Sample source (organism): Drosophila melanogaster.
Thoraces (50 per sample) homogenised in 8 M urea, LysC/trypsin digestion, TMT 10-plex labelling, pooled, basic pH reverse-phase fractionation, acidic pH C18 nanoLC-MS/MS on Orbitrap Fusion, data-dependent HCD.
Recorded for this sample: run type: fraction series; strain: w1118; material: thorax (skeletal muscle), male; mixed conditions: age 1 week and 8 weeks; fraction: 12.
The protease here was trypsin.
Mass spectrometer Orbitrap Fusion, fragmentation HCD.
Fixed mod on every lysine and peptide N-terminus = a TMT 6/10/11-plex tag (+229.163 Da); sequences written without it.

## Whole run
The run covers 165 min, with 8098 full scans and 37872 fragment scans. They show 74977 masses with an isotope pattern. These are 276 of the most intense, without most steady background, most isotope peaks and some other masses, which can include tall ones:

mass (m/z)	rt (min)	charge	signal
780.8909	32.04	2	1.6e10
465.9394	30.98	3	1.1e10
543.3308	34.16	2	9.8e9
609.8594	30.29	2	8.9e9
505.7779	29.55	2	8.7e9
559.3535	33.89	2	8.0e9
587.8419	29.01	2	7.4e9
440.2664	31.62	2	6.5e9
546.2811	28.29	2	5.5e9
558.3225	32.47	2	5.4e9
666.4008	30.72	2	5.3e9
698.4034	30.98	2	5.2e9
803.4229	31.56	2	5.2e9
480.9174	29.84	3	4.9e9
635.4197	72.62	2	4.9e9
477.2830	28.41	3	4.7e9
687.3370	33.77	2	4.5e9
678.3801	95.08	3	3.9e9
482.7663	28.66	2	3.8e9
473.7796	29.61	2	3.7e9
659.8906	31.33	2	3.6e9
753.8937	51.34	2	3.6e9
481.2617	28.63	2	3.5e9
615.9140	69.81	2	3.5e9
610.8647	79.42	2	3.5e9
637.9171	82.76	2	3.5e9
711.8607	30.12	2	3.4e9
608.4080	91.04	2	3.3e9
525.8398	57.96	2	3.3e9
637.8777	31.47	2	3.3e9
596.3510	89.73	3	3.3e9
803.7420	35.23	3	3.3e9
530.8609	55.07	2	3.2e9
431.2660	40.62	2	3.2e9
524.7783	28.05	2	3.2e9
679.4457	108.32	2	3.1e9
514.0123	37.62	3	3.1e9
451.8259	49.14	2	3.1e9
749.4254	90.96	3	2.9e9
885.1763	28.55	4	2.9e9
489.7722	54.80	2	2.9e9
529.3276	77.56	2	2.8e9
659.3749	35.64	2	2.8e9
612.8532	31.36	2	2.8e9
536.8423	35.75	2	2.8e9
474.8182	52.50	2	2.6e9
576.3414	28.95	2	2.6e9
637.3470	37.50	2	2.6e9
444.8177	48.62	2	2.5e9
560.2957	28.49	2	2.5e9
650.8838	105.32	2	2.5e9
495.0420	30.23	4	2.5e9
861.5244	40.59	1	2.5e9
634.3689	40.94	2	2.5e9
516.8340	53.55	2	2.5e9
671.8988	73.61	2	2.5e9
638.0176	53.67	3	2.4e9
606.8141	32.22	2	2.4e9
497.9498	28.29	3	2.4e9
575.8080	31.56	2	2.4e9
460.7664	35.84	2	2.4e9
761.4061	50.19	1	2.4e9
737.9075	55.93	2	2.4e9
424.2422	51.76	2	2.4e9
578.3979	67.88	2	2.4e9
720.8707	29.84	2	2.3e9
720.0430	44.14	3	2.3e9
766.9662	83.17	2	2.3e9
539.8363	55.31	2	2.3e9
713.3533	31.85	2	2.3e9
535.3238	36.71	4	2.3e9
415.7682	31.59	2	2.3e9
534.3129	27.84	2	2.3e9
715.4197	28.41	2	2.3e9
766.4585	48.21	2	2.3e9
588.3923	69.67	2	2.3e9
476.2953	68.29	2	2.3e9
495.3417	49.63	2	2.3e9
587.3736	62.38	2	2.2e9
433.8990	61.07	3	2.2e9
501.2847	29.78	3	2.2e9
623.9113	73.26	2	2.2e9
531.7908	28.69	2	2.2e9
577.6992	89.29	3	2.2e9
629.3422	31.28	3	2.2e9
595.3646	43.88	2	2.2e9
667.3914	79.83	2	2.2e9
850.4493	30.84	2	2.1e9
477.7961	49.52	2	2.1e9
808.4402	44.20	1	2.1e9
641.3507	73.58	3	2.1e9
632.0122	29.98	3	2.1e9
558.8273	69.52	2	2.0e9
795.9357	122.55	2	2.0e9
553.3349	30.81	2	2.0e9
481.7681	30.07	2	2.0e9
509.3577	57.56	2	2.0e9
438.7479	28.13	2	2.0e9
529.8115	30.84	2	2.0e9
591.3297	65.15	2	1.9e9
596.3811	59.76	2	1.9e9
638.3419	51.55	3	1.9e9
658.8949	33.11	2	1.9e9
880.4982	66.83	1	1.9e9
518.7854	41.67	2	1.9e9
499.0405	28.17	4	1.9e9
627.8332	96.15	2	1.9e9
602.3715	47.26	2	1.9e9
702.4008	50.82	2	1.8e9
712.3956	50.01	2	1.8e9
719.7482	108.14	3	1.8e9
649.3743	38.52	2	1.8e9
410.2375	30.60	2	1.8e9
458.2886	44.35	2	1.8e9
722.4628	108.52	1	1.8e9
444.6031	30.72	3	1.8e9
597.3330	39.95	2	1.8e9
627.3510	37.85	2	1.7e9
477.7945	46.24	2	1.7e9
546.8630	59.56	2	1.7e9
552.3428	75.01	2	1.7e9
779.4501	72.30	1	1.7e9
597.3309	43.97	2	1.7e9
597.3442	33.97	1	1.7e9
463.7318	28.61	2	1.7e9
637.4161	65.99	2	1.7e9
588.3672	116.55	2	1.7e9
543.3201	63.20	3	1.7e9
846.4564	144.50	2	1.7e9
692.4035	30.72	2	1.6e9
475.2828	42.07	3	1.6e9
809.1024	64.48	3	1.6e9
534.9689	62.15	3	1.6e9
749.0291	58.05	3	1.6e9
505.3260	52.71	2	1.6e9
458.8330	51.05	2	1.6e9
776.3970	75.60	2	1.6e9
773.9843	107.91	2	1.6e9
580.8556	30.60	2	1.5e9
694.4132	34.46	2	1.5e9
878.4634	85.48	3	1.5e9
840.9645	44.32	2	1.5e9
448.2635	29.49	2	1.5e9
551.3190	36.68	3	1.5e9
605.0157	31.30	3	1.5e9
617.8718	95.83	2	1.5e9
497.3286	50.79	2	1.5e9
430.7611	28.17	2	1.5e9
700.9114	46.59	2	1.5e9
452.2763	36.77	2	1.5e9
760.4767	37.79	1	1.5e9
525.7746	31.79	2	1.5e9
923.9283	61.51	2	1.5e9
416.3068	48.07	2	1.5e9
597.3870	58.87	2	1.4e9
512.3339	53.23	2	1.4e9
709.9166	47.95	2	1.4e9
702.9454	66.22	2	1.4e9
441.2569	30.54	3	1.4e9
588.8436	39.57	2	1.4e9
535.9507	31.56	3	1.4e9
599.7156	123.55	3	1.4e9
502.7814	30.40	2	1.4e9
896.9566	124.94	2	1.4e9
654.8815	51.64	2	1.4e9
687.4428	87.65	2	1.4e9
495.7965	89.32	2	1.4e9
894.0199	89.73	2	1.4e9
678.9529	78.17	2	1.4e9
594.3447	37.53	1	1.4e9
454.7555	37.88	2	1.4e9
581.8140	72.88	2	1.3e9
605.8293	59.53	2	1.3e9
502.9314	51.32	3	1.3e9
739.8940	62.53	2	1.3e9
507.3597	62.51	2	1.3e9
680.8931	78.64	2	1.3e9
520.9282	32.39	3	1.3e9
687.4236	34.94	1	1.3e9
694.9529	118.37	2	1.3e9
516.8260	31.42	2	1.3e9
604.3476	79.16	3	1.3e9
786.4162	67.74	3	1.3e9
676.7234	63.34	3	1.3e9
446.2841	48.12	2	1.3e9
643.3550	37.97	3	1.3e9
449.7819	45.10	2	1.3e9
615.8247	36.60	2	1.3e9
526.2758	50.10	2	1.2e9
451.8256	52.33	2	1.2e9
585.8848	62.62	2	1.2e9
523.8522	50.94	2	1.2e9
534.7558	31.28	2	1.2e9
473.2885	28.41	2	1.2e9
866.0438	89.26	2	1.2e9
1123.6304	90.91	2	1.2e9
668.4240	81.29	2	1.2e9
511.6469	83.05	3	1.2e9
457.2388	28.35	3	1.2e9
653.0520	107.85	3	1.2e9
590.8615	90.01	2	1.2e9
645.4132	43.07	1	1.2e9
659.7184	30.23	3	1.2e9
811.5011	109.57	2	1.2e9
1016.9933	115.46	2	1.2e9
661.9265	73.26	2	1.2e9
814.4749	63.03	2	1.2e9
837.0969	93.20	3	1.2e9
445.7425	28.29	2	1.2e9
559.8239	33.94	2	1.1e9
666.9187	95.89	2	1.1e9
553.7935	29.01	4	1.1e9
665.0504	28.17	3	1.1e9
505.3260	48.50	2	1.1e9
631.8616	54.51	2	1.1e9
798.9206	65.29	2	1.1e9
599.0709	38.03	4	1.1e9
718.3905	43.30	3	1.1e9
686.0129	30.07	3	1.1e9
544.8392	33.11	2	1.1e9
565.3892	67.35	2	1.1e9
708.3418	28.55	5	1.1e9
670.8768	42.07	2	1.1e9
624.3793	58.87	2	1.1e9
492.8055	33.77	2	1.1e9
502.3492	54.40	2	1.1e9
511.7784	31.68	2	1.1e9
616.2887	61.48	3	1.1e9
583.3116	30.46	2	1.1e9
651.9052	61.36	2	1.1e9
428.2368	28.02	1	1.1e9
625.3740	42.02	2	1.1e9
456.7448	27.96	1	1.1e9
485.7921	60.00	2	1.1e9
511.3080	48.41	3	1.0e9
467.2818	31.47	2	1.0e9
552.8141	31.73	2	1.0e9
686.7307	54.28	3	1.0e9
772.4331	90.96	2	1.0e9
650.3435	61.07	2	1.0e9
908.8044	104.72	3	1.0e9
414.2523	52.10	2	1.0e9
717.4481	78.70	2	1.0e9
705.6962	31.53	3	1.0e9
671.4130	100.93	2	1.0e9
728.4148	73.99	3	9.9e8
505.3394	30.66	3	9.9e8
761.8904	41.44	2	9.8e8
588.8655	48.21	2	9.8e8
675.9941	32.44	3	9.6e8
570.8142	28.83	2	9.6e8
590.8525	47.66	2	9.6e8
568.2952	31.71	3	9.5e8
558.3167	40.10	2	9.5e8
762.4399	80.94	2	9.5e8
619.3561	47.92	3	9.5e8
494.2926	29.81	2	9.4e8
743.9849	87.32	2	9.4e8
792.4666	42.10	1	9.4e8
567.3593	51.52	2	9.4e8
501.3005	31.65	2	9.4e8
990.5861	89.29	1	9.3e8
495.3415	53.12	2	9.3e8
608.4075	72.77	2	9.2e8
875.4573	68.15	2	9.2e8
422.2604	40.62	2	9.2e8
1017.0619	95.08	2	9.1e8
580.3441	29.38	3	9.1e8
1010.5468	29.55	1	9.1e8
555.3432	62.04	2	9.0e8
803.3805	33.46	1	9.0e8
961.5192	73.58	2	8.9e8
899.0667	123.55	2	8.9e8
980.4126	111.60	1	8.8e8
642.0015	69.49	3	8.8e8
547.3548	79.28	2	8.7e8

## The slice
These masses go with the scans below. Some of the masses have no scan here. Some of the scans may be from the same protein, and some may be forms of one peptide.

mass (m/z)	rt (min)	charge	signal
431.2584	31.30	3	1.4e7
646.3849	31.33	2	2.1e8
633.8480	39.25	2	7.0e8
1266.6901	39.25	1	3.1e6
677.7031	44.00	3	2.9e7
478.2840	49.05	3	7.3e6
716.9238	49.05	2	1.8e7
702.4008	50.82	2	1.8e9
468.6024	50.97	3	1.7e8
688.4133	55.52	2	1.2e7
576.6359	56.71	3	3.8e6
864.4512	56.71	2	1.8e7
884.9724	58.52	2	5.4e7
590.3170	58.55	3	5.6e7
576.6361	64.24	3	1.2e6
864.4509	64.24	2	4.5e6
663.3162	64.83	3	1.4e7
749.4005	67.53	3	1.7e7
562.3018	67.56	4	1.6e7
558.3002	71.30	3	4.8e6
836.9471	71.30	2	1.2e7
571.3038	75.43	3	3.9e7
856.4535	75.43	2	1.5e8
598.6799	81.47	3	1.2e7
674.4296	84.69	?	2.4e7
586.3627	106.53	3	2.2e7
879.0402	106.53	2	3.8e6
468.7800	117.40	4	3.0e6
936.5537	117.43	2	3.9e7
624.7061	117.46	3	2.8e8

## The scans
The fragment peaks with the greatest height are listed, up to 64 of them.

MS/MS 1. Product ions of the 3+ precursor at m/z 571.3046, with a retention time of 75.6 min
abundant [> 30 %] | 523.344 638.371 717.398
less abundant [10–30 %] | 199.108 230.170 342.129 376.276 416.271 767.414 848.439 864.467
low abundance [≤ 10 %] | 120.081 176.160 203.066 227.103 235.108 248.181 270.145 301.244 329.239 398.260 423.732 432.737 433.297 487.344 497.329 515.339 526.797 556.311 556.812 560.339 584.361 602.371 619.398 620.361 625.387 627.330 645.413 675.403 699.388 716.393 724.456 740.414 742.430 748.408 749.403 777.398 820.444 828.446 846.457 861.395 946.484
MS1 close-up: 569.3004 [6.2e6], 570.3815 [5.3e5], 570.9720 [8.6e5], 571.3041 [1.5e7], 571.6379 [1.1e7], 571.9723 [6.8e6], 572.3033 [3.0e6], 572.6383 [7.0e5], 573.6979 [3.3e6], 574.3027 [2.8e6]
Best candidate: VSVSDMPEDFK
Reliability: 0.99
From: Cytoplasmic aconitate hydratase (C7LA95)
Fragment annotation: y1 +K 376.276 | y2 +F 523.344 | y3 +D 638.371 | y4 +E 767.414 | y5 +P 864.467 | y5++ 432.737 | b1 +V 329.239 | b2 +S 416.271 | b3 +V 515.339 | b4 +S 602.371 | b5 +D 717.398 | b6 +M 848.439 | y3-H2O 620.361 | y4-H2O 749.403 | y5-H2O 846.457 | y5-H2O++ 423.732 | b2-H2O 398.260 | b3-H2O 497.329 | b4-H2O 584.361 | b5-H2O 699.388 | a1 301.244 | a3 487.344 | a6 820.444 | int(PE-CO) 199.108 | int(SD) 203.066 | int(PE) 227.103 | int(PED) 342.129 | F immonium 120.081 | cleaved tag 230.170

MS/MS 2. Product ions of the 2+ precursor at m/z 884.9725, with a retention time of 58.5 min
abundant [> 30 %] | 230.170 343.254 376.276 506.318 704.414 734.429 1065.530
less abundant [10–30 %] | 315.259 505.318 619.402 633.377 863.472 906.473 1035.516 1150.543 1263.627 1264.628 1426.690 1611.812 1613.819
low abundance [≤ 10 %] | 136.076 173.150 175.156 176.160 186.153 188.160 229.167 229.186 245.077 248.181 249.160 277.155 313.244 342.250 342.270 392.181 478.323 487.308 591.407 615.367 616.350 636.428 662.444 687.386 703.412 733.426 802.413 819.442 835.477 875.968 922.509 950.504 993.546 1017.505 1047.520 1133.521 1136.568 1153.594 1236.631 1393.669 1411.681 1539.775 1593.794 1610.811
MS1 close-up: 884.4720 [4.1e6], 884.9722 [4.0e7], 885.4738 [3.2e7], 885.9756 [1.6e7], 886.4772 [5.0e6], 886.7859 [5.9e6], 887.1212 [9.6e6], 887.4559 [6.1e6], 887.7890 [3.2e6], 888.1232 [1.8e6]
Best candidate: LYLDESDAQEK
Reliability: 0.99
From: glutamyl aminopeptidase (CG8775, Q86P55)
Fragment annotation: y1 +K 376.276 | y2 +E 505.318 | y3 +Q 633.377 | y4 +A 704.414 | y5 +D 819.442 | y6 +S 906.473 | y7 +E 1035.516 | y8 +D 1150.543 | y9 +L 1263.627 | y10 +Y 1426.690 | b1 +L 343.254 | b2 +Y 506.318 | b3 +L 619.402 | b4 +D 734.429 | b5 +E 863.472 | b6 +S 950.504 | b7 +D 1065.530 | b8 +A 1136.568 | b9 +Q 1264.628 | b10 +E 1393.669 | y2-H2O 487.308 | y3-H2O 615.367 | y3-NH3 616.350 | y4-NH3 687.386 | y5-NH3 802.413 | y7-H2O 1017.505 | y8-NH3 1133.521 | b7-H2O 1047.520 | a1 315.259 | a2 478.323 | a3 591.407 | a5 835.477 | a6 922.509 | a9 1236.631 | p-H2O++ 875.968 | int(DE) 245.077 | int(YL-CO) 249.160 | int(YL) 277.155 | int(YLD) 392.181 | Y immonium 136.076 | cleaved tag 230.170

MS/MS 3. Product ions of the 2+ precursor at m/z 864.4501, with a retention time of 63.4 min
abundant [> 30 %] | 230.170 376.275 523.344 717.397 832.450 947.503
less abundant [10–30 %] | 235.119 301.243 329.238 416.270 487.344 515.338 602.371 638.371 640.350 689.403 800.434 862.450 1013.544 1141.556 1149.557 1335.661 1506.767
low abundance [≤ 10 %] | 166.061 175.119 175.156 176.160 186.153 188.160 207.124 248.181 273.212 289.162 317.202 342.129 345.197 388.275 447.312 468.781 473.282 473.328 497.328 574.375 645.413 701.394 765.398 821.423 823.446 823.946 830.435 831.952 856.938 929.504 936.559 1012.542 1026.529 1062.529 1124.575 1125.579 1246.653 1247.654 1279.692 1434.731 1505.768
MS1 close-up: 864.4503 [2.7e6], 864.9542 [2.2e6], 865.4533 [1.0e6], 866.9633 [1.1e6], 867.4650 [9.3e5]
Compared with scan 1, this peptide measures about 15.99 Da heavier. The peaks in common include that scan's b1, b2, b3, b4, b5, y1, y2 and y3.
Best candidate: VSVSDM[Oxidation]PEDFK
Reliability: 0.99
From: Cytoplasmic aconitate hydratase (C7LA95)
Fragment annotation: y1 +K 376.275 | y2 +F 523.344 | y3 +D 638.371 | b1 +V 329.238 | b2 +S 416.270 | b3 +V 515.338 | b4 +S 602.371 | b5 +D 717.397 | y6-CH4SO 947.503 | y7-CH4SO 1062.529 | y8-CH4SO 1149.557 | y10-CH4SO 1335.661 | b3-H2O 497.328 | b6-CH4SO 800.434 | b8-CH4SO 1026.529 | b9-CH4SO 1141.556 | a1 301.243 | a2 388.275 | a3 487.344 | a4 574.375 | a5 689.403 | p-CH4SO++ 832.450 | int(PED) 342.129 | cleaved tag 230.170
Probably co-isolated: SFKDEVDPHM[Oxidation]VEVEALNR (3+, m/z 863.79): y1 175.119 | y2 289.162 | y4 473.282 | y6 701.394 | y7 830.435 | y8 929.504 | b4 936.559 | b7 1279.692

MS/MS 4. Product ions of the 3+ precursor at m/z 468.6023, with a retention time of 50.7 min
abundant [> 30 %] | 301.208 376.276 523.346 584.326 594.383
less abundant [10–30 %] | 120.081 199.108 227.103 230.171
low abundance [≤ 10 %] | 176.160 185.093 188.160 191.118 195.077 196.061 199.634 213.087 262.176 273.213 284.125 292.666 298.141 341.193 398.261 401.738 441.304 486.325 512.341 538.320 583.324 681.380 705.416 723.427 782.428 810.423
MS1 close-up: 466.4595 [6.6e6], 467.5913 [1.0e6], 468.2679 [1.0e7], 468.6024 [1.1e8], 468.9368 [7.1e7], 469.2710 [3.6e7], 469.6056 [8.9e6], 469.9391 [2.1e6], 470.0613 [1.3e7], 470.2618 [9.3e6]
Best candidate: APADPEAFK
Reliability: 0.99
From: Glutathione S-transferase D1 (GstD1, P20432)
Fragment annotation: y1 +K 376.276 | y2 +F 523.346 | y2++ 262.176 | y3 +A 594.383 | y4 +E 723.427 | b1 +A 301.208 | b2 +P 398.261 | b4 +AD 584.326 | b5 +P 681.380 | b6 +E 810.423 | y4-H2O 705.416 | y5-H2O++ 401.738 | a1 273.213 | a3 441.304 | a6 782.428 | int(DP-CO) 185.093 | int(PE-CO) 199.108 | int(DP) 213.087 | int(PE) 227.103 | int(PAD) 284.125 | int(PEA) 298.141 | F immonium 120.081 | cleaved tag 230.171

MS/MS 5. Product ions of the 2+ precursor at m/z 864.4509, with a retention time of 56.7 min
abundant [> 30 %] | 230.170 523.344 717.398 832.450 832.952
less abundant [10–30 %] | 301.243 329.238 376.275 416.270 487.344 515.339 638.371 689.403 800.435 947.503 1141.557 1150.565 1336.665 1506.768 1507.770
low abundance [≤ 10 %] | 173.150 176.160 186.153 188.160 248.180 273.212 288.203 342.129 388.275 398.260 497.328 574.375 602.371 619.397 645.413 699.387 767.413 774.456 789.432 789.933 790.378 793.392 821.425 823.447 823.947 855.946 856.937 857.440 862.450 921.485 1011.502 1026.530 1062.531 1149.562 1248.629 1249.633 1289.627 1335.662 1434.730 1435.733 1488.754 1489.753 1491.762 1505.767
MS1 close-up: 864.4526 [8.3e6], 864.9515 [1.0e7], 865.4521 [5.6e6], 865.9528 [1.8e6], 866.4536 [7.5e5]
Same precursor as scan 3, but 7 min earlier. Shared peaks include that scan's b1, b2, b3, b4, b5, y1, y2 and y3.
Best candidate: VSVSDM[Oxidation]PEDFK
Reliability: 0.98
From: Cytoplasmic aconitate hydratase (C7LA95)
Fragment annotation: y1 +K 376.275 | y2 +F 523.344 | y3 +D 638.371 | y4 +E 767.413 | y6 +M[Oxidation]P 1011.502 | b1 +V 329.238 | b2 +S 416.270 | b3 +V 515.339 | b4 +S 602.371 | b5 +D 717.398 | y6-CH4SO 947.503 | y7-CH4SO 1062.531 | y8-CH4SO 1149.562 | y9-CH4SO 1248.629 | y10-CH4SO 1335.662 | b2-H2O 398.260 | b3-H2O 497.328 | b5-H2O 699.387 | b6-CH4SO 800.435 | b8-CH4SO 1026.530 | b9-CH4SO 1141.557 | a1 301.243 | a2 388.275 | a3 487.344 | a4 574.375 | a5 689.403 | p-CH4SO++ 832.450 | int(PED) 342.129 | cleaved tag 230.170 | p-CH4SO++ M+1 832.952 | y8-CH4SO M+1 1150.565 | y9-CH4SO M+1 1249.633 | y10-CH4SO M+1 1336.665

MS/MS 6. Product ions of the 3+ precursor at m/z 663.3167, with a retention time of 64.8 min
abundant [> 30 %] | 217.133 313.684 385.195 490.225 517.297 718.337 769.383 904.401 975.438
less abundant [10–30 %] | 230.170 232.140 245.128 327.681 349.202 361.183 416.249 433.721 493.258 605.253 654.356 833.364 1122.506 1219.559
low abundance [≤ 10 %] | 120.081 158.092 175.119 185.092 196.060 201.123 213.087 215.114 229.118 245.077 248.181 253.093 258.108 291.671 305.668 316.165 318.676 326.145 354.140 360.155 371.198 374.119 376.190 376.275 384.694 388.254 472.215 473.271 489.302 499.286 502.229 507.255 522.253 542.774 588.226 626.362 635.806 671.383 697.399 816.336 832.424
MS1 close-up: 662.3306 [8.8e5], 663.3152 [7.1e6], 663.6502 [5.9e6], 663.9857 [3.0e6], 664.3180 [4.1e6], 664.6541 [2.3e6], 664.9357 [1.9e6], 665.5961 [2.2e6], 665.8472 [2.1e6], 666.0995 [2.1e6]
Best candidate: WTHDPFAADIDEEGR
Reliability: 0.99
From: N-acyl-aliphatic-L-amino acid amidohydrolase (CG17109-RA, B7FNK6)
Fragment annotation: y1 +R 175.119 | y2 +G 232.140 | y3 +E 361.183 | y4 +E 490.225 | y5 +D 605.253 | y6 +I 718.337 | y7 +D 833.364 | y8 +A 904.401 | y9 +A 975.438 | y10 +F 1122.506 | y11 +P 1219.559 | b1 +W 416.249 | b2 +T 517.297 | b3 +H 654.356 | b3++ 327.681 | b4 +D 769.383 | b4++ 385.195 | b5++ +P 433.721 | b6++ +F 507.255 | b7++ +A 542.774 | b9++ +AD 635.806 | y1-NH3 158.092 | y2-NH3 215.114 | y4-H2O 472.215 | y5-NH3 588.226 | y7-NH3 816.336 | b2-H2O 499.286 | b3-H2O++ 318.676 | b4-H2O++ 376.190 | a1 388.254 | a2 489.302 | a3 626.362 | int(DP-CO) 185.092 | int(DI-CO) 201.123 | int(DP) 213.087 | int(PF-CO) 217.133 | int(DI) 229.118 | int(DE) 245.077 | int(PF) 245.128 | int(HD) 253.093 | int(AAD) 258.108 | int(PFA) 316.165 | int(THD) 354.140 | int(DPF) 360.155 | int(DEE) 374.119 | int(PFAAD) 502.229 | F immonium 120.081 | cleaved tag 230.170

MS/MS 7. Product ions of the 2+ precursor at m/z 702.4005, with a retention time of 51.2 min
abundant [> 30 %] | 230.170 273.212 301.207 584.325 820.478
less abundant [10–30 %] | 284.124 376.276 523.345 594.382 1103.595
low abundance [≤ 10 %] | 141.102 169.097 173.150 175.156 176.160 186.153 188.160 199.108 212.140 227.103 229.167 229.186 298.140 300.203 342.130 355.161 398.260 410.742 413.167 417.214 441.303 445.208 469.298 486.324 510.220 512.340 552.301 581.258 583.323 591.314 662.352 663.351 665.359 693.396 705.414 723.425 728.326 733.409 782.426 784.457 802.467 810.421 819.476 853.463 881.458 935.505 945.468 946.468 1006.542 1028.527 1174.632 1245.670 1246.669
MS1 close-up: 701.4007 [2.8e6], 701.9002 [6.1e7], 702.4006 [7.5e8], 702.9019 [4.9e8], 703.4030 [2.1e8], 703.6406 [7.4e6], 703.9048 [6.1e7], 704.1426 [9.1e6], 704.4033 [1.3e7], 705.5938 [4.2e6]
The same neutral mass as scan 4, at another charge. The peaks in common include that scan's b1, b2, b4, b6, y1, y2, y3 and y4.
Best candidate: APADPEAFK
Reliability: 0.99
From: Glutathione S-transferase D1 (GstD1, P20432)
Fragment annotation: y1 +K 376.276 | y2 +F 523.345 | y3 +A 594.382 | y4 +E 723.425 | y5 +P 820.478 | y5++ 410.742 | y6 +D 935.505 | y7 +A 1006.542 | y8 +P 1103.595 | y8++ 552.301 | b1 +A 301.207 | b2 +P 398.260 | b3 +A 469.298 | b4 +D 584.325 | b6 +PE 810.421 | b7 +A 881.458 | b8 +F 1028.527 | y4-H2O 705.414 | y5-H2O 802.467 | a1 273.212 | a3 441.303 | a6 782.426 | a7 853.463 | p-H2O++ 693.396 | int(PA-CO) 141.102 | int(PA) 169.097 | int(PE-CO) 199.108 | int(PE) 227.103 | int(PAD) 284.124 | int(PEA) 298.140 | int(DPE) 342.130 | int(ADPE) 413.167 | int(PEAF) 445.208 | int(PADPE) 510.220 | int(PADPEA) 581.258 | cleaved tag 230.170

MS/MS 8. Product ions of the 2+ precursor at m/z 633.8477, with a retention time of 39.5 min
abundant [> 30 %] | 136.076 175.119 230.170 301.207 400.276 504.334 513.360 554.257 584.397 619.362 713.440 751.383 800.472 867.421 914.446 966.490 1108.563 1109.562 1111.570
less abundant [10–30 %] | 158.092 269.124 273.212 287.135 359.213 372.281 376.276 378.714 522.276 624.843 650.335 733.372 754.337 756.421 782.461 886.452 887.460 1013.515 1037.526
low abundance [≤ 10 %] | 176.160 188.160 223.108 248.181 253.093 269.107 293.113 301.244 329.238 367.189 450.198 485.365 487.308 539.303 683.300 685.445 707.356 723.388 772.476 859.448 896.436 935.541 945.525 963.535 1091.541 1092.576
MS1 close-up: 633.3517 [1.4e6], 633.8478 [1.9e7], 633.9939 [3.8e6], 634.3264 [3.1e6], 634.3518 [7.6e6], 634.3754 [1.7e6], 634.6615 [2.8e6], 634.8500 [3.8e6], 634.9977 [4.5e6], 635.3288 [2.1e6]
Best candidate: AVIAESYER
Reliability: 0.99
From: Cytoplasmic aconitate hydratase (C7LA95)
Fragment annotation: y1 +R 175.119 | y4 +SYE 554.257 | y5 +E 683.300 | y6 +A 754.337 | y7 +I 867.421 | y8 +V 966.490 | b1 +A 301.207 | b2 +V 400.276 | b3 +I 513.360 | b4 +A 584.397 | b5 +E 713.440 | b6 +S 800.472 | b7 +Y 963.535 | b8 +E 1092.576 | y1-NH3 158.092 | y2-NH3 287.135 | y3-NH3 450.198 | b6-H2O 782.461 | b7-H2O 945.525 | a1 273.212 | a2 372.281 | a3 485.365 | a5 685.445 | a6 772.476 | a7 935.541 | p-H2O++ 624.843 | int(YE) 293.113 | Y immonium 136.076 | cleaved tag 230.170

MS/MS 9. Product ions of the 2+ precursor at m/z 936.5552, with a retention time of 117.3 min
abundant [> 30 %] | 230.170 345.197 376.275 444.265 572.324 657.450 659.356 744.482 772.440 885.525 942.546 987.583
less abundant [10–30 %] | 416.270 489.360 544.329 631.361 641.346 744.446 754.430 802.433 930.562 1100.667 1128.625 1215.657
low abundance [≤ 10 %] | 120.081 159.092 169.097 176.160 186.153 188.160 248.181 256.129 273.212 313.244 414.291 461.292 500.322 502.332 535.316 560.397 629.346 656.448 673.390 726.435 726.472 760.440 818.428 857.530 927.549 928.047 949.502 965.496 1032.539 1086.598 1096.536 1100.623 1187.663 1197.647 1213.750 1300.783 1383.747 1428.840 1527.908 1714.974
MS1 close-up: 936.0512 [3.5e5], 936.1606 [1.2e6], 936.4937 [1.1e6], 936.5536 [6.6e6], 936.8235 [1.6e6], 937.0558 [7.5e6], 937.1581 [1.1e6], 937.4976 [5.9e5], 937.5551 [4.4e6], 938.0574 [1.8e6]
Best candidate: DVQSILGWSPALK
Reliability: 0.99
From: Cytoplasmic aconitate hydratase (C7LA95)
Fragment annotation: y1 +K 376.275 | y2 +L 489.360 | y3 +A 560.397 | y4 +P 657.450 | y5 +S 744.482 | y6 +W 930.562 | y7 +G 987.583 | y8 +L 1100.667 | y9 +I 1213.750 | y10 +S 1300.783 | y11 +Q 1428.840 | y12 +V 1527.908 | b1 +D 345.197 | b2 +V 444.265 | b3 +Q 572.324 | b4 +S 659.356 | b5 +I 772.440 | b6 +L 885.525 | b7 +G 942.546 | b8 +W 1128.625 | b9 +S 1215.657 | b11 +PA 1383.747 | y5-H2O 726.472 | b4-H2O 641.346 | b5-H2O 754.430 | b9-H2O 1197.647 | a2 416.270 | a3 544.329 | a4 631.361 | a5 744.446 | a6 857.530 | a8 1100.623 | a9 1187.663 | p-H2O++ 927.549 | p-NH3++ 928.047 | int(PA) 169.097 | int(SPA) 256.129 | W immonium 159.092 | cleaved tag 230.170

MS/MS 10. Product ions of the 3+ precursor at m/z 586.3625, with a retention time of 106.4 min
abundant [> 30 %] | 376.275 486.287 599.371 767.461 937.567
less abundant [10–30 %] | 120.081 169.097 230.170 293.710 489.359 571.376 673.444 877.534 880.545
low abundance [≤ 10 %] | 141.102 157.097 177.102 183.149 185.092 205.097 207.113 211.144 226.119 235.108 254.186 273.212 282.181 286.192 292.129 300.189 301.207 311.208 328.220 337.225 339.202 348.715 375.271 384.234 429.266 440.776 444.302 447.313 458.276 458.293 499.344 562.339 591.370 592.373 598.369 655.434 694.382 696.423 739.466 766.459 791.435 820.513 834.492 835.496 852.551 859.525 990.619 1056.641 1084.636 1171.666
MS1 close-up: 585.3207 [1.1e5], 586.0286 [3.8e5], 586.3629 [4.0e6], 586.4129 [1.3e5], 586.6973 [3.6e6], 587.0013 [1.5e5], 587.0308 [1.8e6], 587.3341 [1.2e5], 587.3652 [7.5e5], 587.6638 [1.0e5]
Best candidate: AQGIPALGFSPIK
Reliability: 0.99
From: N-acyl-aliphatic-L-amino acid amidohydrolase (CG17109-RA, B7FNK6)
Fragment annotation: y1 +K 376.275 | y2 +I 489.359 | y3++ +P 293.710 | y4 +S 673.444 | y4++ 337.225 | y5 +F 820.513 | y6 +G 877.534 | y7 +L 990.619 | b1 +A 301.207 | b2 +Q 429.266 | b3 +G 486.287 | b4 +I 599.371 | b5 +P 696.423 | b6 +A 767.461 | b7 +L 880.545 | b8 +G 937.567 | b9 +F 1084.636 | b10 +S 1171.666 | y4-H2O 655.434 | y4-H2O++ 328.220 | y6-H2O 859.525 | a1 273.212 | a3 458.293 | a4 571.376 | a6 739.466 | a7 852.551 | a9 1056.641 | int(PA-CO) 141.102 | int(SP-CO) 157.097 | int(PA) 169.097 | int(GF-CO) 177.102 | int(IP-CO) 183.149 | int(SP) 185.092 | int(GF) 205.097 | int(FS-CO) 207.113 | int(IP) 211.144 | int(FS) 235.108 | int(IPA) 282.181 | int(GFS) 292.129 | int(GIPA) 339.202 | F immonium 120.081 | cleaved tag 230.170

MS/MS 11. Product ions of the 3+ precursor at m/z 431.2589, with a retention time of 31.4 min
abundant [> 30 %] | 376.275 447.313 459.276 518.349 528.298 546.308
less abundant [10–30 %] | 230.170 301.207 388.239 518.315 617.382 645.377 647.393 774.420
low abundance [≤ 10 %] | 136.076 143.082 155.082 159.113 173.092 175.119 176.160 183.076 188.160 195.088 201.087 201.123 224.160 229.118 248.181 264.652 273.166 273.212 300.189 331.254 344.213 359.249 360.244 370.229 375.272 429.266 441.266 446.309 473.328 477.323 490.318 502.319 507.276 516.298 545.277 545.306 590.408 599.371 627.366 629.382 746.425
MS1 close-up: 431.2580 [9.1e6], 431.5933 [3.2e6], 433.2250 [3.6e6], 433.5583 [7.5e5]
Best candidate: ASASVEAAK
Reliability: 0.99
From: Bruchpilot, isoform N (brp, A0ACD4DAP6)
Fragment annotation: y1 +K 376.275 | y2 +A 447.313 | y2++ 224.160 | y3 +A 518.349 | y4 +E 647.393 | b1 +A 301.207 | b2 +S 388.239 | b3 +A 459.276 | b4 +S 546.308 | b5 +V 645.377 | b6 +E 774.420 | y1-NH3 359.249 | y4-H2O 629.382 | b2-H2O 370.229 | b3-H2O 441.266 | b4-H2O 528.298 | b5-H2O 627.366 | a1 273.212 | a2 360.244 | a4 518.315 | a5 617.382 | a6 746.425 | int(AA) 143.082 | int(EA-CO) 173.092 | int(EA-H2O) 183.076 | int(EA) 201.087 | int(VE-CO) 201.123 | int(VE) 229.118 | cleaved tag 230.170

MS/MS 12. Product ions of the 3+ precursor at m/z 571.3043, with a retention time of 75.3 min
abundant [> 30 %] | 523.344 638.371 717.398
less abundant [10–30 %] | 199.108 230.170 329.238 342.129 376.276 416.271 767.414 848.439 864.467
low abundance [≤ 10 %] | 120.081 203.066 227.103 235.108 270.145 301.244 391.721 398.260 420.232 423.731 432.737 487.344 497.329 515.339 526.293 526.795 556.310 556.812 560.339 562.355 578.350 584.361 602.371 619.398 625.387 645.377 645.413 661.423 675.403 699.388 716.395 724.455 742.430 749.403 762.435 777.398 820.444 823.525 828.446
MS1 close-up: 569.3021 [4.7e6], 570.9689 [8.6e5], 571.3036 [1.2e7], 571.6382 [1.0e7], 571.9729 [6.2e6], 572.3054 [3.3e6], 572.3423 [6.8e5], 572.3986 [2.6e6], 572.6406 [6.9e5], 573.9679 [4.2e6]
The same precursor as scan 1 and at about the same time. Shared peaks include scan 1's b5, b6, y1, y2, y3, y4, y5 and y5++.
Best candidate: VSVSDMPEDFK
Reliability: 0.99
From: Cytoplasmic aconitate hydratase (C7LA95)
Fragment annotation: y1 +K 376.276 | y2 +F 523.344 | y3 +D 638.371 | y4 +E 767.414 | y5 +P 864.467 | y5++ 432.737 | b1 +V 329.238 | b2 +S 416.271 | b3 +V 515.339 | b4 +S 602.371 | b5 +D 717.398 | b6 +M 848.439 | y4-H2O 749.403 | y5-H2O++ 423.731 | b2-H2O 398.260 | b3-H2O 497.329 | b4-H2O 584.361 | b5-H2O 699.388 | a1 301.244 | a3 487.344 | a6 820.444 | int(PE-CO) 199.108 | int(SD) 203.066 | int(PE) 227.103 | int(PED) 342.129 | F immonium 120.081 | cleaved tag 230.170

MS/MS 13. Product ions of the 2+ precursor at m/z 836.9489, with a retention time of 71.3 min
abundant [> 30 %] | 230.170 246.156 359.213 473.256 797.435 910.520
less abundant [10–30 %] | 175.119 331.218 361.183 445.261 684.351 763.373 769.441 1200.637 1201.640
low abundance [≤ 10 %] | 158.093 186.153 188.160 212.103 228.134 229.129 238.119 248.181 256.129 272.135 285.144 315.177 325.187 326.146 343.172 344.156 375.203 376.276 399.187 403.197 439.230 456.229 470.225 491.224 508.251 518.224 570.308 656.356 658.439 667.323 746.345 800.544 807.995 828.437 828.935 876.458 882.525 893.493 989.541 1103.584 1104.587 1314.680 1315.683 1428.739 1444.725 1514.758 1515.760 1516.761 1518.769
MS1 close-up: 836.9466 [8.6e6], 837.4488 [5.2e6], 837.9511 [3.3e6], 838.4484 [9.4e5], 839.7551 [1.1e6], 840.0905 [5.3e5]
Best candidate: ENPNLIPSAFDAR
Reliability: 0.99
From: RH49324p (COX5B, Q86NN8)
Fragment annotation: y1 +R 175.119 | y2 +A 246.156 | y3 +D 361.183 | y4 +F 508.251 | y7 +PSA 763.373 | y8 +I 876.458 | y9 +L 989.541 | y10 +N 1103.584 | y11 +P 1200.637 | y12 +N 1314.680 | b1 +E 359.213 | b2 +N 473.256 | b3 +P 570.308 | b4 +N 684.351 | b5 +L 797.435 | b6 +I 910.520 | y1-NH3 158.093 | y2-NH3 229.129 | y3-H2O 343.172 | y3-NH3 344.156 | y4-NH3 491.224 | y7-NH3 746.345 | b2-NH3 456.229 | b4-NH3 667.323 | b6-NH3 893.493 | a1 331.218 | a2 445.261 | a4 656.356 | a5 769.441 | a6 882.525 | p-NH3++ 828.437 | int(NP) 212.103 | int(NL) 228.134 | int(PSA-H2O) 238.119 | int(PSA) 256.129 | int(PNL) 325.187 | int(NPN) 326.146 | int(PSAF) 403.197 | int(NPNL) 439.230 | int(PSAFD) 518.224 | cleaved tag 230.170 | p-NH3++ M+1 828.935 | y10 M+1 1104.587 | y11 M+1 1201.640 | y12 M+1 1315.683

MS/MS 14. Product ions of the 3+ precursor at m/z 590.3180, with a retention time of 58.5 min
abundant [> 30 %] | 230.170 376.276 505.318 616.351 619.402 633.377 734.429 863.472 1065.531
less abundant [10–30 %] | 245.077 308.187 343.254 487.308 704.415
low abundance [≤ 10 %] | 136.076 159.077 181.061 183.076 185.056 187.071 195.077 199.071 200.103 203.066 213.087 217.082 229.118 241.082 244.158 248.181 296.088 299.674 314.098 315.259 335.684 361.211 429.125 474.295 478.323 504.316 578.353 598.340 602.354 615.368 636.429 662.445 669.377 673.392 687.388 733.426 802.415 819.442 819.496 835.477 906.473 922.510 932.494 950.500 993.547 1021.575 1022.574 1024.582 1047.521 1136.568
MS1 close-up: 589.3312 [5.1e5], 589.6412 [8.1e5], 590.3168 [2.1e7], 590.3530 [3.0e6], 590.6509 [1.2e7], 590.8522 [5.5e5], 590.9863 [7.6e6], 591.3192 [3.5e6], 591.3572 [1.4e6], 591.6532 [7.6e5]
Same neutral mass as scan 2, at another charge and at about the same time. Recurring here: that scan's b7, b8, y1, y2, y3, y4, y5 and y6.
Best candidate: LYLDESDAQEK
Reliability: 0.99
From: glutamyl aminopeptidase (CG8775, Q86P55)
Fragment annotation: y1 +K 376.276 | y2 +E 505.318 | y3 +Q 633.377 | y4 +A 704.415 | y5 +D 819.442 | y6 +S 906.473 | b1 +L 343.254 | b3 +YL 619.402 | b4 +D 734.429 | b5 +E 863.472 | b6 +S 950.500 | b7 +D 1065.531 | b8 +A 1136.568 | y2-H2O 487.308 | y2-H2O++ 244.158 | y3-H2O 615.368 | y3-NH3 616.351 | y3-H2O++ 308.187 | y4-NH3 687.388 | y5-NH3 802.415 | b6-H2O 932.494 | b7-H2O 1047.521 | a1 315.259 | a2 478.323 | a5 835.477 | a6 922.510 | int(DA-CO) 159.077 | int(SD-H2O) 185.056 | int(DA) 187.071 | int(ES-H2O) 199.071 | int(AQ) 200.103 | int(SD) 203.066 | int(ES) 217.082 | int(LD) 229.118 | int(DE) 245.077 | Y immonium 136.076 | cleaved tag 230.170

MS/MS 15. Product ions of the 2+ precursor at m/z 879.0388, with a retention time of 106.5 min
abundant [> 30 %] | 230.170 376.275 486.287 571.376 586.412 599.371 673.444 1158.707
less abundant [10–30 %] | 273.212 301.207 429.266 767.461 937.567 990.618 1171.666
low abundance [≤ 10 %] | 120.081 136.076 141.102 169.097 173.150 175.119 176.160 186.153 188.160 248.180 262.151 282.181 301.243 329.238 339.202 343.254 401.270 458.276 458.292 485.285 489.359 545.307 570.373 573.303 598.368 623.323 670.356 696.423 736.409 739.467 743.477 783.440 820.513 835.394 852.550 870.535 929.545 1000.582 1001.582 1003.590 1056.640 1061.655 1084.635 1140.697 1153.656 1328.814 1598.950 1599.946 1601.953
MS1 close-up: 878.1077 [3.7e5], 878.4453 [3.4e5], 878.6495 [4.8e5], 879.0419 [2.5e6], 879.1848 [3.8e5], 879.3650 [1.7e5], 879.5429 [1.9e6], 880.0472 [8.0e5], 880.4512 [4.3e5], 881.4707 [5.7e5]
The same neutral mass as scan 10, at another charge and at about the same time. Recurring here: scan 10's b8, b9, b10, y1, y2, y4, y5 and y7.
Best candidate: AQGIPALGFSPIK
Reliability: 0.99
From: N-acyl-aliphatic-L-amino acid amidohydrolase (CG17109-RA, B7FNK6)
Fragment annotation: y1 +K 376.275 | y2 +I 489.359 | y3 +P 586.412 | y4 +S 673.444 | y5 +F 820.513 | y7 +LG 990.618 | y8 +A 1061.655 | y9 +P 1158.707 | y11 +GI 1328.814 | b1 +A 301.207 | b2 +Q 429.266 | b3 +G 486.287 | b4 +I 599.371 | b5 +P 696.423 | b6 +A 767.461 | b8 +LG 937.567 | b9 +F 1084.635 | b10 +S 1171.666 | y9-H2O 1140.697 | b10-H2O 1153.656 | a1 273.212 | a2 401.270 | a3 458.292 | a4 571.376 | a6 739.467 | a9 1056.640 | int(PA-CO) 141.102 | int(PA) 169.097 | int(IPA) 282.181 | int(GIPA) 339.202 | int(PALGFS) 573.303 | F immonium 120.081 | cleaved tag 230.170

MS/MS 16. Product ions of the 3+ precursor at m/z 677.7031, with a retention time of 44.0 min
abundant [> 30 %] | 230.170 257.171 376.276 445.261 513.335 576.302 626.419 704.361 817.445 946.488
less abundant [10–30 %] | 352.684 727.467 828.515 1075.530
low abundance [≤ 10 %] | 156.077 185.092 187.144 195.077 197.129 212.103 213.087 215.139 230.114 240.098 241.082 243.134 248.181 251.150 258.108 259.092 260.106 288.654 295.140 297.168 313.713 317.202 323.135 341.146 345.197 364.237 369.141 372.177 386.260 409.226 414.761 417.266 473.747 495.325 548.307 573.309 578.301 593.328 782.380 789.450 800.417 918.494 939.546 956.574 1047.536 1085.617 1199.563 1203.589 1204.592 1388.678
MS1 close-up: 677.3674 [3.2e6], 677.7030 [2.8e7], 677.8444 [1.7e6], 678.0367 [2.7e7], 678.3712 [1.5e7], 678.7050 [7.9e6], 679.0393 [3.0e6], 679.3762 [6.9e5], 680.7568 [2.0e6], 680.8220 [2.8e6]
Best candidate: SQMQLEEQTTLHK
Reliability: 0.99
From: Bruchpilot, isoform N (brp, A0ACD4DAP6)
Fragment annotation: y1 +K 376.276 | y2 +H 513.335 | y2++ 257.171 | y3 +L 626.419 | y3++ 313.713 | y4 +T 727.467 | y4++ 364.237 | y5 +T 828.515 | y5++ 414.761 | y6 +Q 956.574 | y7 +E 1085.617 | b1 +S 317.202 | b2 +Q 445.261 | b3 +M 576.302 | b4 +Q 704.361 | b5 +L 817.445 | b6 +E 946.488 | b7 +E 1075.530 | b8 +Q 1203.589 | y2-H2O 495.325 | y6-NH3 939.546 | b5-NH3 800.417 | a2 417.266 | a3 548.307 | a5 789.450 | a6 918.494 | a7 1047.536 | int(TL-CO) 187.144 | int(TL-H2O) 197.129 | int(QT-H2O) 212.103 | int(TL) 215.139 | int(QT) 230.114 | int(EQ-H2O) 240.098 | int(EE-H2O) 241.082 | int(LE) 243.134 | int(LH) 251.150 | int(EQ) 258.108 | int(EE) 259.092 | int(QM) 260.106 | int(LEE) 372.177 | cleaved tag 230.170 | b8 M+1 1204.592

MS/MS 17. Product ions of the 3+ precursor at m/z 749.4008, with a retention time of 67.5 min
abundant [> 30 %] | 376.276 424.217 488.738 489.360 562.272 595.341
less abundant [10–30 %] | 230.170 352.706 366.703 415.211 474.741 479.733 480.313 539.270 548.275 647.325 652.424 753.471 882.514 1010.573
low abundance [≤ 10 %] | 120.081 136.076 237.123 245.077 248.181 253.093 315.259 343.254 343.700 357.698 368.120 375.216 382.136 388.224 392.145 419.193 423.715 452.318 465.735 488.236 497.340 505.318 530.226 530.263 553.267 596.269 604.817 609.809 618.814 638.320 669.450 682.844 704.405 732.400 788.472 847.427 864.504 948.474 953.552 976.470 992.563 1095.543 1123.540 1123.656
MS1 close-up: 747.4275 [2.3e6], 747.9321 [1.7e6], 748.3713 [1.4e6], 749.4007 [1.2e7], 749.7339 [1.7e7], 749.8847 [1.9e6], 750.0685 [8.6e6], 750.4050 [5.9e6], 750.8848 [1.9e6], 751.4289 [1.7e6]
Best candidate: IHDHDEFLGAETYLK
Reliability: 0.99
From: N-acyl-aliphatic-L-amino acid amidohydrolase (CG17109-RA, B7FNK6)
Fragment annotation: y1 +K 376.276 | y2 +L 489.360 | y3 +Y 652.424 | y4 +T 753.471 | y5 +E 882.514 | y6 +A 953.552 | y7 +G 1010.573 | y8 +L 1123.656 | b1 +I 343.254 | b2 +H 480.313 | b3 +D 595.341 | b4 +H 732.400 | b4++ 366.703 | b5 +D 847.427 | b5++ 424.217 | b6 +E 976.470 | b6++ 488.738 | b7 +F 1123.540 | b7++ 562.272 | b8++ +L 618.814 | b9++ +G 647.325 | b10++ +A 682.844 | y5-H2O 864.504 | y7-H2O 992.563 | b4-H2O++ 357.698 | b5-H2O++ 415.211 | b6-H2O++ 479.733 | b7-H2O++ 553.267 | b8-H2O++ 609.809 | b9-H2O++ 638.320 | a1 315.259 | a2 452.318 | a4 704.405 | a6 948.474 | a7 1095.543 | int(DE) 245.077 | int(HD) 253.093 | int(DHD) 368.120 | int(HDE) 382.136 | int(DEF) 392.145 | F immonium 120.081 | Y immonium 136.076 | cleaved tag 230.170

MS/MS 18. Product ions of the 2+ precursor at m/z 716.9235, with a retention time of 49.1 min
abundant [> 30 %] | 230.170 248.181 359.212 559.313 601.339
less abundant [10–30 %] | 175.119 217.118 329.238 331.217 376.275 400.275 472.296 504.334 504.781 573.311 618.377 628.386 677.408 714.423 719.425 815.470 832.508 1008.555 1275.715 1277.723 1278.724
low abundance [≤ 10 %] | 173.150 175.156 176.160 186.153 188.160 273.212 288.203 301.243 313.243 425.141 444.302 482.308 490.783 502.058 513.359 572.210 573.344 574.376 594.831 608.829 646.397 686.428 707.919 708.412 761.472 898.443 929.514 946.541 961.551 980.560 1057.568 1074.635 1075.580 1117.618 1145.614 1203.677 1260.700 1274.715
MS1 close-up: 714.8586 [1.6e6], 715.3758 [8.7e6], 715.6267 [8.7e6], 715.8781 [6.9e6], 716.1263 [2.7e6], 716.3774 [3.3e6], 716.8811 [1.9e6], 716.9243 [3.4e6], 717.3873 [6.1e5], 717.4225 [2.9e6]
Best candidate: ELELTNQK
Reliability: 0.99
From: Bruchpilot, isoform N (brp, A0ACD4DAP6)
Fragment annotation: y1 +K 376.275 | y2 +Q 504.334 | y3 +N 618.377 | y4 +T 719.425 | y5 +L 832.508 | y6 +E 961.551 | y7 +L 1074.635 | b1 +E 359.212 | b2 +L 472.296 | b3 +E 601.339 | b4 +L 714.423 | b5 +T 815.470 | b6 +N 929.514 | b7 +Q 1057.568 | a1 331.217 | a2 444.302 | a3 573.344 | a4 686.428 | p-H2O++ 707.919 | p-NH3++ 708.412 | cleaved tag 230.170

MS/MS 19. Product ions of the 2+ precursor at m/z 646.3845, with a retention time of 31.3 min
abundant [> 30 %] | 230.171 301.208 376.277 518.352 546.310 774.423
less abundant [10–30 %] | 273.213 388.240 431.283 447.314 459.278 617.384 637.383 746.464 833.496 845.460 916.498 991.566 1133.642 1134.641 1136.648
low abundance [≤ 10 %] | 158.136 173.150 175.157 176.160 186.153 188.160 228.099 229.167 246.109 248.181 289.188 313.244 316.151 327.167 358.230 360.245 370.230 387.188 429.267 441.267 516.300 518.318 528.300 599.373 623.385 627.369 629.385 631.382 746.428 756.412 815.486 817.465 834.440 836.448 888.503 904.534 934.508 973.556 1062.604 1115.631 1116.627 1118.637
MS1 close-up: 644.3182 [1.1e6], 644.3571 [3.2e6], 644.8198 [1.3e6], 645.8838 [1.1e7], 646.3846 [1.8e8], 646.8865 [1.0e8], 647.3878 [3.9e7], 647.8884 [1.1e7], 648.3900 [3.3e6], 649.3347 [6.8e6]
Same neutral mass as scan 11, at another charge and at about the same time. Shared peaks include that scan's b1, b2, b3, b4, b6, y1, y2 and y3.
Best candidate: ASASVEAAK
Reliability: 0.99
From: Bruchpilot, isoform N (brp, A0ACD4DAP6)
Fragment annotation: y1 +K 376.277 | y2 +A 447.314 | y3 +A 518.352 | y5 +VE 746.464 | y6 +S 833.496 | y7 +A 904.534 | y8 +S 991.566 | b1 +A 301.208 | b2 +S 388.240 | b3 +A 459.278 | b4 +S 546.310 | b6 +VE 774.423 | b7 +A 845.460 | b8 +A 916.498 | y4-H2O 629.385 | y6-H2O 815.486 | y8-H2O 973.556 | b2-H2O 370.230 | b3-H2O 441.267 | b4-H2O 528.300 | b5-H2O 627.369 | b6-H2O 756.412 | a1 273.213 | a2 360.245 | a3 431.283 | a4 518.318 | a6 746.428 | a7 817.465 | a8 888.503 | p-H2O++ 637.383 | int(SAS-H2O) 228.099 | int(SAS) 246.109 | int(SVE) 316.151 | int(ASVE) 387.188 | cleaved tag 230.171

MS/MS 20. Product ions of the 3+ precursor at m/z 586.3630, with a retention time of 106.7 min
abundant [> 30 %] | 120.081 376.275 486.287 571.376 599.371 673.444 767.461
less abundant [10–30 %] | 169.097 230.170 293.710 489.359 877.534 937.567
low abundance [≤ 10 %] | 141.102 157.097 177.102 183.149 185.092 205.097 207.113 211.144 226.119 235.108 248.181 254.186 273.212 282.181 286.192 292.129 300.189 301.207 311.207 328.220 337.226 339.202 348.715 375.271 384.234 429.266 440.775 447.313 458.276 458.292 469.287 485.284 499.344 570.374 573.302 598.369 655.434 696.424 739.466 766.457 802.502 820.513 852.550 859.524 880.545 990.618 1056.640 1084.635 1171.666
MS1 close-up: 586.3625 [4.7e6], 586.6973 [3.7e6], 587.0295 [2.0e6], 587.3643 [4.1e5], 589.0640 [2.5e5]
Same precursor as scan 10 and at about the same time. The peaks in common include that scan's y1, y2, y3++, y4, y4++, y5, y6 and y7.
Best candidate: AQGIPALGFSPIK
Reliability: 0.99
From: N-acyl-aliphatic-L-amino acid amidohydrolase (CG17109-RA, B7FNK6)
Fragment annotation: y1 +K 376.275 | y2 +I 489.359 | y3++ +P 293.710 | y4 +S 673.444 | y4++ 337.226 | y5 +F 820.513 | y6 +G 877.534 | y7 +L 990.618 | b1 +A 301.207 | b2 +Q 429.266 | b3 +G 486.287 | b4 +I 599.371 | b5 +P 696.424 | b6 +A 767.461 | b7 +L 880.545 | b8 +G 937.567 | b9 +F 1084.635 | b10 +S 1171.666 | y4-H2O 655.434 | y4-H2O++ 328.220 | y5-H2O 802.502 | y6-H2O 859.524 | a1 273.212 | a3 458.292 | a4 571.376 | a6 739.466 | a7 852.550 | a9 1056.640 | int(PA-CO) 141.102 | int(SP-CO) 157.097 | int(PA) 169.097 | int(GF-CO) 177.102 | int(IP-CO) 183.149 | int(SP) 185.092 | int(GF) 205.097 | int(FS-CO) 207.113 | int(IP) 211.144 | int(FS) 235.108 | int(IPA) 282.181 | int(GFS) 292.129 | int(GIPA) 339.202 | int(PALGFS) 573.302 | F immonium 120.081 | cleaved tag 230.170

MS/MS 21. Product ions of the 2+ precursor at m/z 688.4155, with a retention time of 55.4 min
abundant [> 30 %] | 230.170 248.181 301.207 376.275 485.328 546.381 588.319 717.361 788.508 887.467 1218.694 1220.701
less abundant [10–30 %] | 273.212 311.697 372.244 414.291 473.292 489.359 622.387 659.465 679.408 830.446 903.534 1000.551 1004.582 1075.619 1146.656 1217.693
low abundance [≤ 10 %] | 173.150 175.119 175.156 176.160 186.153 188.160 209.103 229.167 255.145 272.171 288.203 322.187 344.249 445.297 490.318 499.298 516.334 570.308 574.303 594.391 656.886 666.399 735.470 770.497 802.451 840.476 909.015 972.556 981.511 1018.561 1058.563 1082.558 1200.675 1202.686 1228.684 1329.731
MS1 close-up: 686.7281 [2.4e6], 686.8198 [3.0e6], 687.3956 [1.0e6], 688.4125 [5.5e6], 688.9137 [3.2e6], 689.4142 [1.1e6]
Best candidate: AATDELGLK
Reliability: 0.99
From: N-acyl-aliphatic-L-amino acid amidohydrolase (CG17109-RA, B7FNK6)
Fragment annotation: y1 +K 376.275 | y2 +L 489.359 | y3 +G 546.381 | y4 +L 659.465 | y5 +E 788.508 | y6 +D 903.534 | y7 +T 1004.582 | y8 +A 1075.619 | b1 +A 301.207 | b2 +A 372.244 | b3 +T 473.292 | b4 +D 588.319 | b5 +E 717.361 | b6 +L 830.446 | b7 +G 887.467 | b8 +L 1000.551 | y5-H2O 770.497 | b4-H2O 570.308 | a1 273.212 | a2 344.249 | a3 445.297 | a6 802.451 | a8 972.556 | p-H2O++ 679.408 | cleaved tag 230.170

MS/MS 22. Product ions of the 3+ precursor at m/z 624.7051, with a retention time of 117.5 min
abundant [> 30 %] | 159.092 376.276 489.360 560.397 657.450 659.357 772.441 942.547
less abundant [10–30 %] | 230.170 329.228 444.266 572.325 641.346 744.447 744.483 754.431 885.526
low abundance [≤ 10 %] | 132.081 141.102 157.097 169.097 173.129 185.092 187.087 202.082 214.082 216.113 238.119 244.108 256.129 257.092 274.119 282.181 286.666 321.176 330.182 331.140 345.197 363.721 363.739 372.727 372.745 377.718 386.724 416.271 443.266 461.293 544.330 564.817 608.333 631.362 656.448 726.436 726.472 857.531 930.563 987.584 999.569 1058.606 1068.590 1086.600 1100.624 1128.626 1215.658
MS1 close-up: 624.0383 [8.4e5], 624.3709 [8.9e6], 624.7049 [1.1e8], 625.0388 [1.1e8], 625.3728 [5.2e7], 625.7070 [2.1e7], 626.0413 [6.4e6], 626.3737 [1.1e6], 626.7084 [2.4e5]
The same neutral mass as scan 9, in a different charge state and at about the same time. The peaks in common include scan 9's b9, y1, y2, y3, y4, y5, y6 and y7.
Best candidate: DVQSILGWSPALK
Reliability: 0.99
From: Cytoplasmic aconitate hydratase (C7LA95)
Fragment annotation: y1 +K 376.276 | y2 +L 489.360 | y3 +A 560.397 | y4 +P 657.450 | y4++ 329.228 | y5 +S 744.483 | y5++ 372.745 | y6 +W 930.563 | y7 +G 987.584 | b1 +D 345.197 | b2 +V 444.266 | b3 +Q 572.325 | b4 +S 659.357 | b5 +I 772.441 | b6 +L 885.526 | b7 +G 942.547 | b8 +W 1128.626 | b9 +S 1215.658 | y5-H2O 726.472 | y5-H2O++ 363.739 | b4-H2O 641.346 | b5-H2O 754.431 | a2 416.271 | a3 544.330 | a4 631.362 | a5 744.447 | a6 857.531 | a8 1100.624 | int(PA-CO) 141.102 | int(SP-CO) 157.097 | int(PA) 169.097 | int(SP) 185.092 | int(GW-CO) 216.113 | int(SPA-H2O) 238.119 | int(GW) 244.108 | int(SPA) 256.129 | int(WS) 274.119 | int(PAL) 282.181 | int(GWS) 331.140 | W immonium 159.092 | cleaved tag 230.170

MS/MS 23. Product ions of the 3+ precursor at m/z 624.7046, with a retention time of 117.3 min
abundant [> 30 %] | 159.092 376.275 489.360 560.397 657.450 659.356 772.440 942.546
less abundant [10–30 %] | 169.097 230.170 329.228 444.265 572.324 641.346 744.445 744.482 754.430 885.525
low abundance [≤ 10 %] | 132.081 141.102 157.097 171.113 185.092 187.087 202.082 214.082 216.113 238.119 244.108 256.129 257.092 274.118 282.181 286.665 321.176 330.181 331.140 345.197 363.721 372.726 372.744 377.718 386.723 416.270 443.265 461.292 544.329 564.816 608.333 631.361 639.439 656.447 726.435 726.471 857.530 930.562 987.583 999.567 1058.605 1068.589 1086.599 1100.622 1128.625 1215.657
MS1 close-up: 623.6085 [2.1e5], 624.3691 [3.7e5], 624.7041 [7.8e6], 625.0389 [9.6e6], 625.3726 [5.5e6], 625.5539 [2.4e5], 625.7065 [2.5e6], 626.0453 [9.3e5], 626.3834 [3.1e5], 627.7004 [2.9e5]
The same precursor as scan 22 and at about the same time. Shared peaks include scan 22's y2, y3, y4, y4++, y5, y5++, y6 and y7.
Best candidate: DVQSILGWSPALK
Reliability: 0.99
From: Cytoplasmic aconitate hydratase (C7LA95)
Fragment annotation: y1 +K 376.275 | y2 +L 489.360 | y3 +A 560.397 | y4 +P 657.450 | y4++ 329.228 | y5 +S 744.482 | y5++ 372.744 | y6 +W 930.562 | y7 +G 987.583 | b1 +D 345.197 | b2 +V 444.265 | b3 +Q 572.324 | b4 +S 659.356 | b5 +I 772.440 | b6 +L 885.525 | b7 +G 942.546 | b8 +W 1128.625 | b9 +S 1215.657 | y4-H2O 639.439 | y5-H2O 726.471 | b4-H2O 641.346 | b5-H2O 754.430 | a2 416.270 | a3 544.329 | a4 631.361 | a5 744.445 | a6 857.530 | int(PA-CO) 141.102 | int(SP-CO) 157.097 | int(PA) 169.097 | int(LG) 171.113 | int(SP) 185.092 | int(GW-CO) 216.113 | int(SPA-H2O) 238.119 | int(GW) 244.108 | int(SPA) 256.129 | int(WS) 274.118 | int(PAL) 282.181 | int(GWS) 331.140 | W immonium 159.092 | cleaved tag 230.170

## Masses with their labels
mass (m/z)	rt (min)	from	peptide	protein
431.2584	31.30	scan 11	ASASVEAAK	brp
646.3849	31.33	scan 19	ASASVEAAK	brp
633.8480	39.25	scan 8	AVIAESYER	Cytoplasmic aconitate hydratase (C7LA95)
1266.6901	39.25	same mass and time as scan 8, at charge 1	AVIAESYER	Cytoplasmic aconitate hydratase (C7LA95)
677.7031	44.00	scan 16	SQMQLEEQTTLHK	brp
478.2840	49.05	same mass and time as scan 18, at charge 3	ELELTNQK	brp
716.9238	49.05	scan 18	ELELTNQK	brp
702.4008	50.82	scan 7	APADPEAFK	GstD1
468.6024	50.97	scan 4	APADPEAFK	GstD1
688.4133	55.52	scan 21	AATDELGLK	N-acyl-aliphatic-L-amino acid amidohydrolase (B7FNK6)
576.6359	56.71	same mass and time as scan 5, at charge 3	VSVSDM[Oxidation]PEDFK	Cytoplasmic aconitate hydratase (C7LA95)
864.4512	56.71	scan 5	VSVSDM[Oxidation]PEDFK	Cytoplasmic aconitate hydratase (C7LA95)
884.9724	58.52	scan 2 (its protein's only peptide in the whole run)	LYLDESDAQEK	glutamyl aminopeptidase (Q86P55) (rests on one peptide)
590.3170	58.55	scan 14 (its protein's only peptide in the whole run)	LYLDESDAQEK	glutamyl aminopeptidase (Q86P55) (rests on one peptide)
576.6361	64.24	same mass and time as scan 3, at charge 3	VSVSDM[Oxidation]PEDFK	Cytoplasmic aconitate hydratase (C7LA95)
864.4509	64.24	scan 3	VSVSDM[Oxidation]PEDFK	Cytoplasmic aconitate hydratase (C7LA95)
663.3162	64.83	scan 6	WTHDPFAADIDEEGR	N-acyl-aliphatic-L-amino acid amidohydrolase (B7FNK6)
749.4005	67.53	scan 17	IHDHDEFLGAETYLK	N-acyl-aliphatic-L-amino acid amidohydrolase (B7FNK6)
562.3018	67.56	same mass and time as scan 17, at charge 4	IHDHDEFLGAETYLK	N-acyl-aliphatic-L-amino acid amidohydrolase (B7FNK6)
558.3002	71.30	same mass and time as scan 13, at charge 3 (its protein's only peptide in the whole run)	ENPNLIPSAFDAR	COX5B (rests on one peptide)
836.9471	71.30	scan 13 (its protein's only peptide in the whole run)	ENPNLIPSAFDAR	COX5B (rests on one peptide)
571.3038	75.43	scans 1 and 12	VSVSDMPEDFK	Cytoplasmic aconitate hydratase (C7LA95)
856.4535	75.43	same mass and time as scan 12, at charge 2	VSVSDMPEDFK	Cytoplasmic aconitate hydratase (C7LA95)
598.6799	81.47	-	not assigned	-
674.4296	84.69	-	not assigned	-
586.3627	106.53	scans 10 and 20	AQGIPALGFSPIK	N-acyl-aliphatic-L-amino acid amidohydrolase (B7FNK6)
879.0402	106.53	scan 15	AQGIPALGFSPIK	N-acyl-aliphatic-L-amino acid amidohydrolase (B7FNK6)
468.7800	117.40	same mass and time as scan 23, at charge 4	DVQSILGWSPALK	Cytoplasmic aconitate hydratase (C7LA95)
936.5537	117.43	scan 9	DVQSILGWSPALK	Cytoplasmic aconitate hydratase (C7LA95)
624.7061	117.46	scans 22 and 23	DVQSILGWSPALK	Cytoplasmic aconitate hydratase (C7LA95)

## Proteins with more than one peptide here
- Scans 1, 3, 5, 8, 9, 12, 22 and 23: 3 peptides of Cytoplasmic aconitate hydratase (C7LA95). These scans cover residues 93-105, 422-432 and 837-845 of its 932 residues.
- Scans 6, 10, 15, 17, 20 and 21: 4 peptides of N-acyl-aliphatic-L-amino acid amidohydrolase (CG17109-RA, B7FNK6). These scans cover residues 104-118, 342-350, 367-379 and 385-399 of its 414 residues.
- Scans 11, 16, 18 and 19: 3 peptides of Bruchpilot, isoform N (brp, A0ACD4DAP6). These scans cover residues 177-184, 1056-1068 and 1512-1520 of its 2243 residues.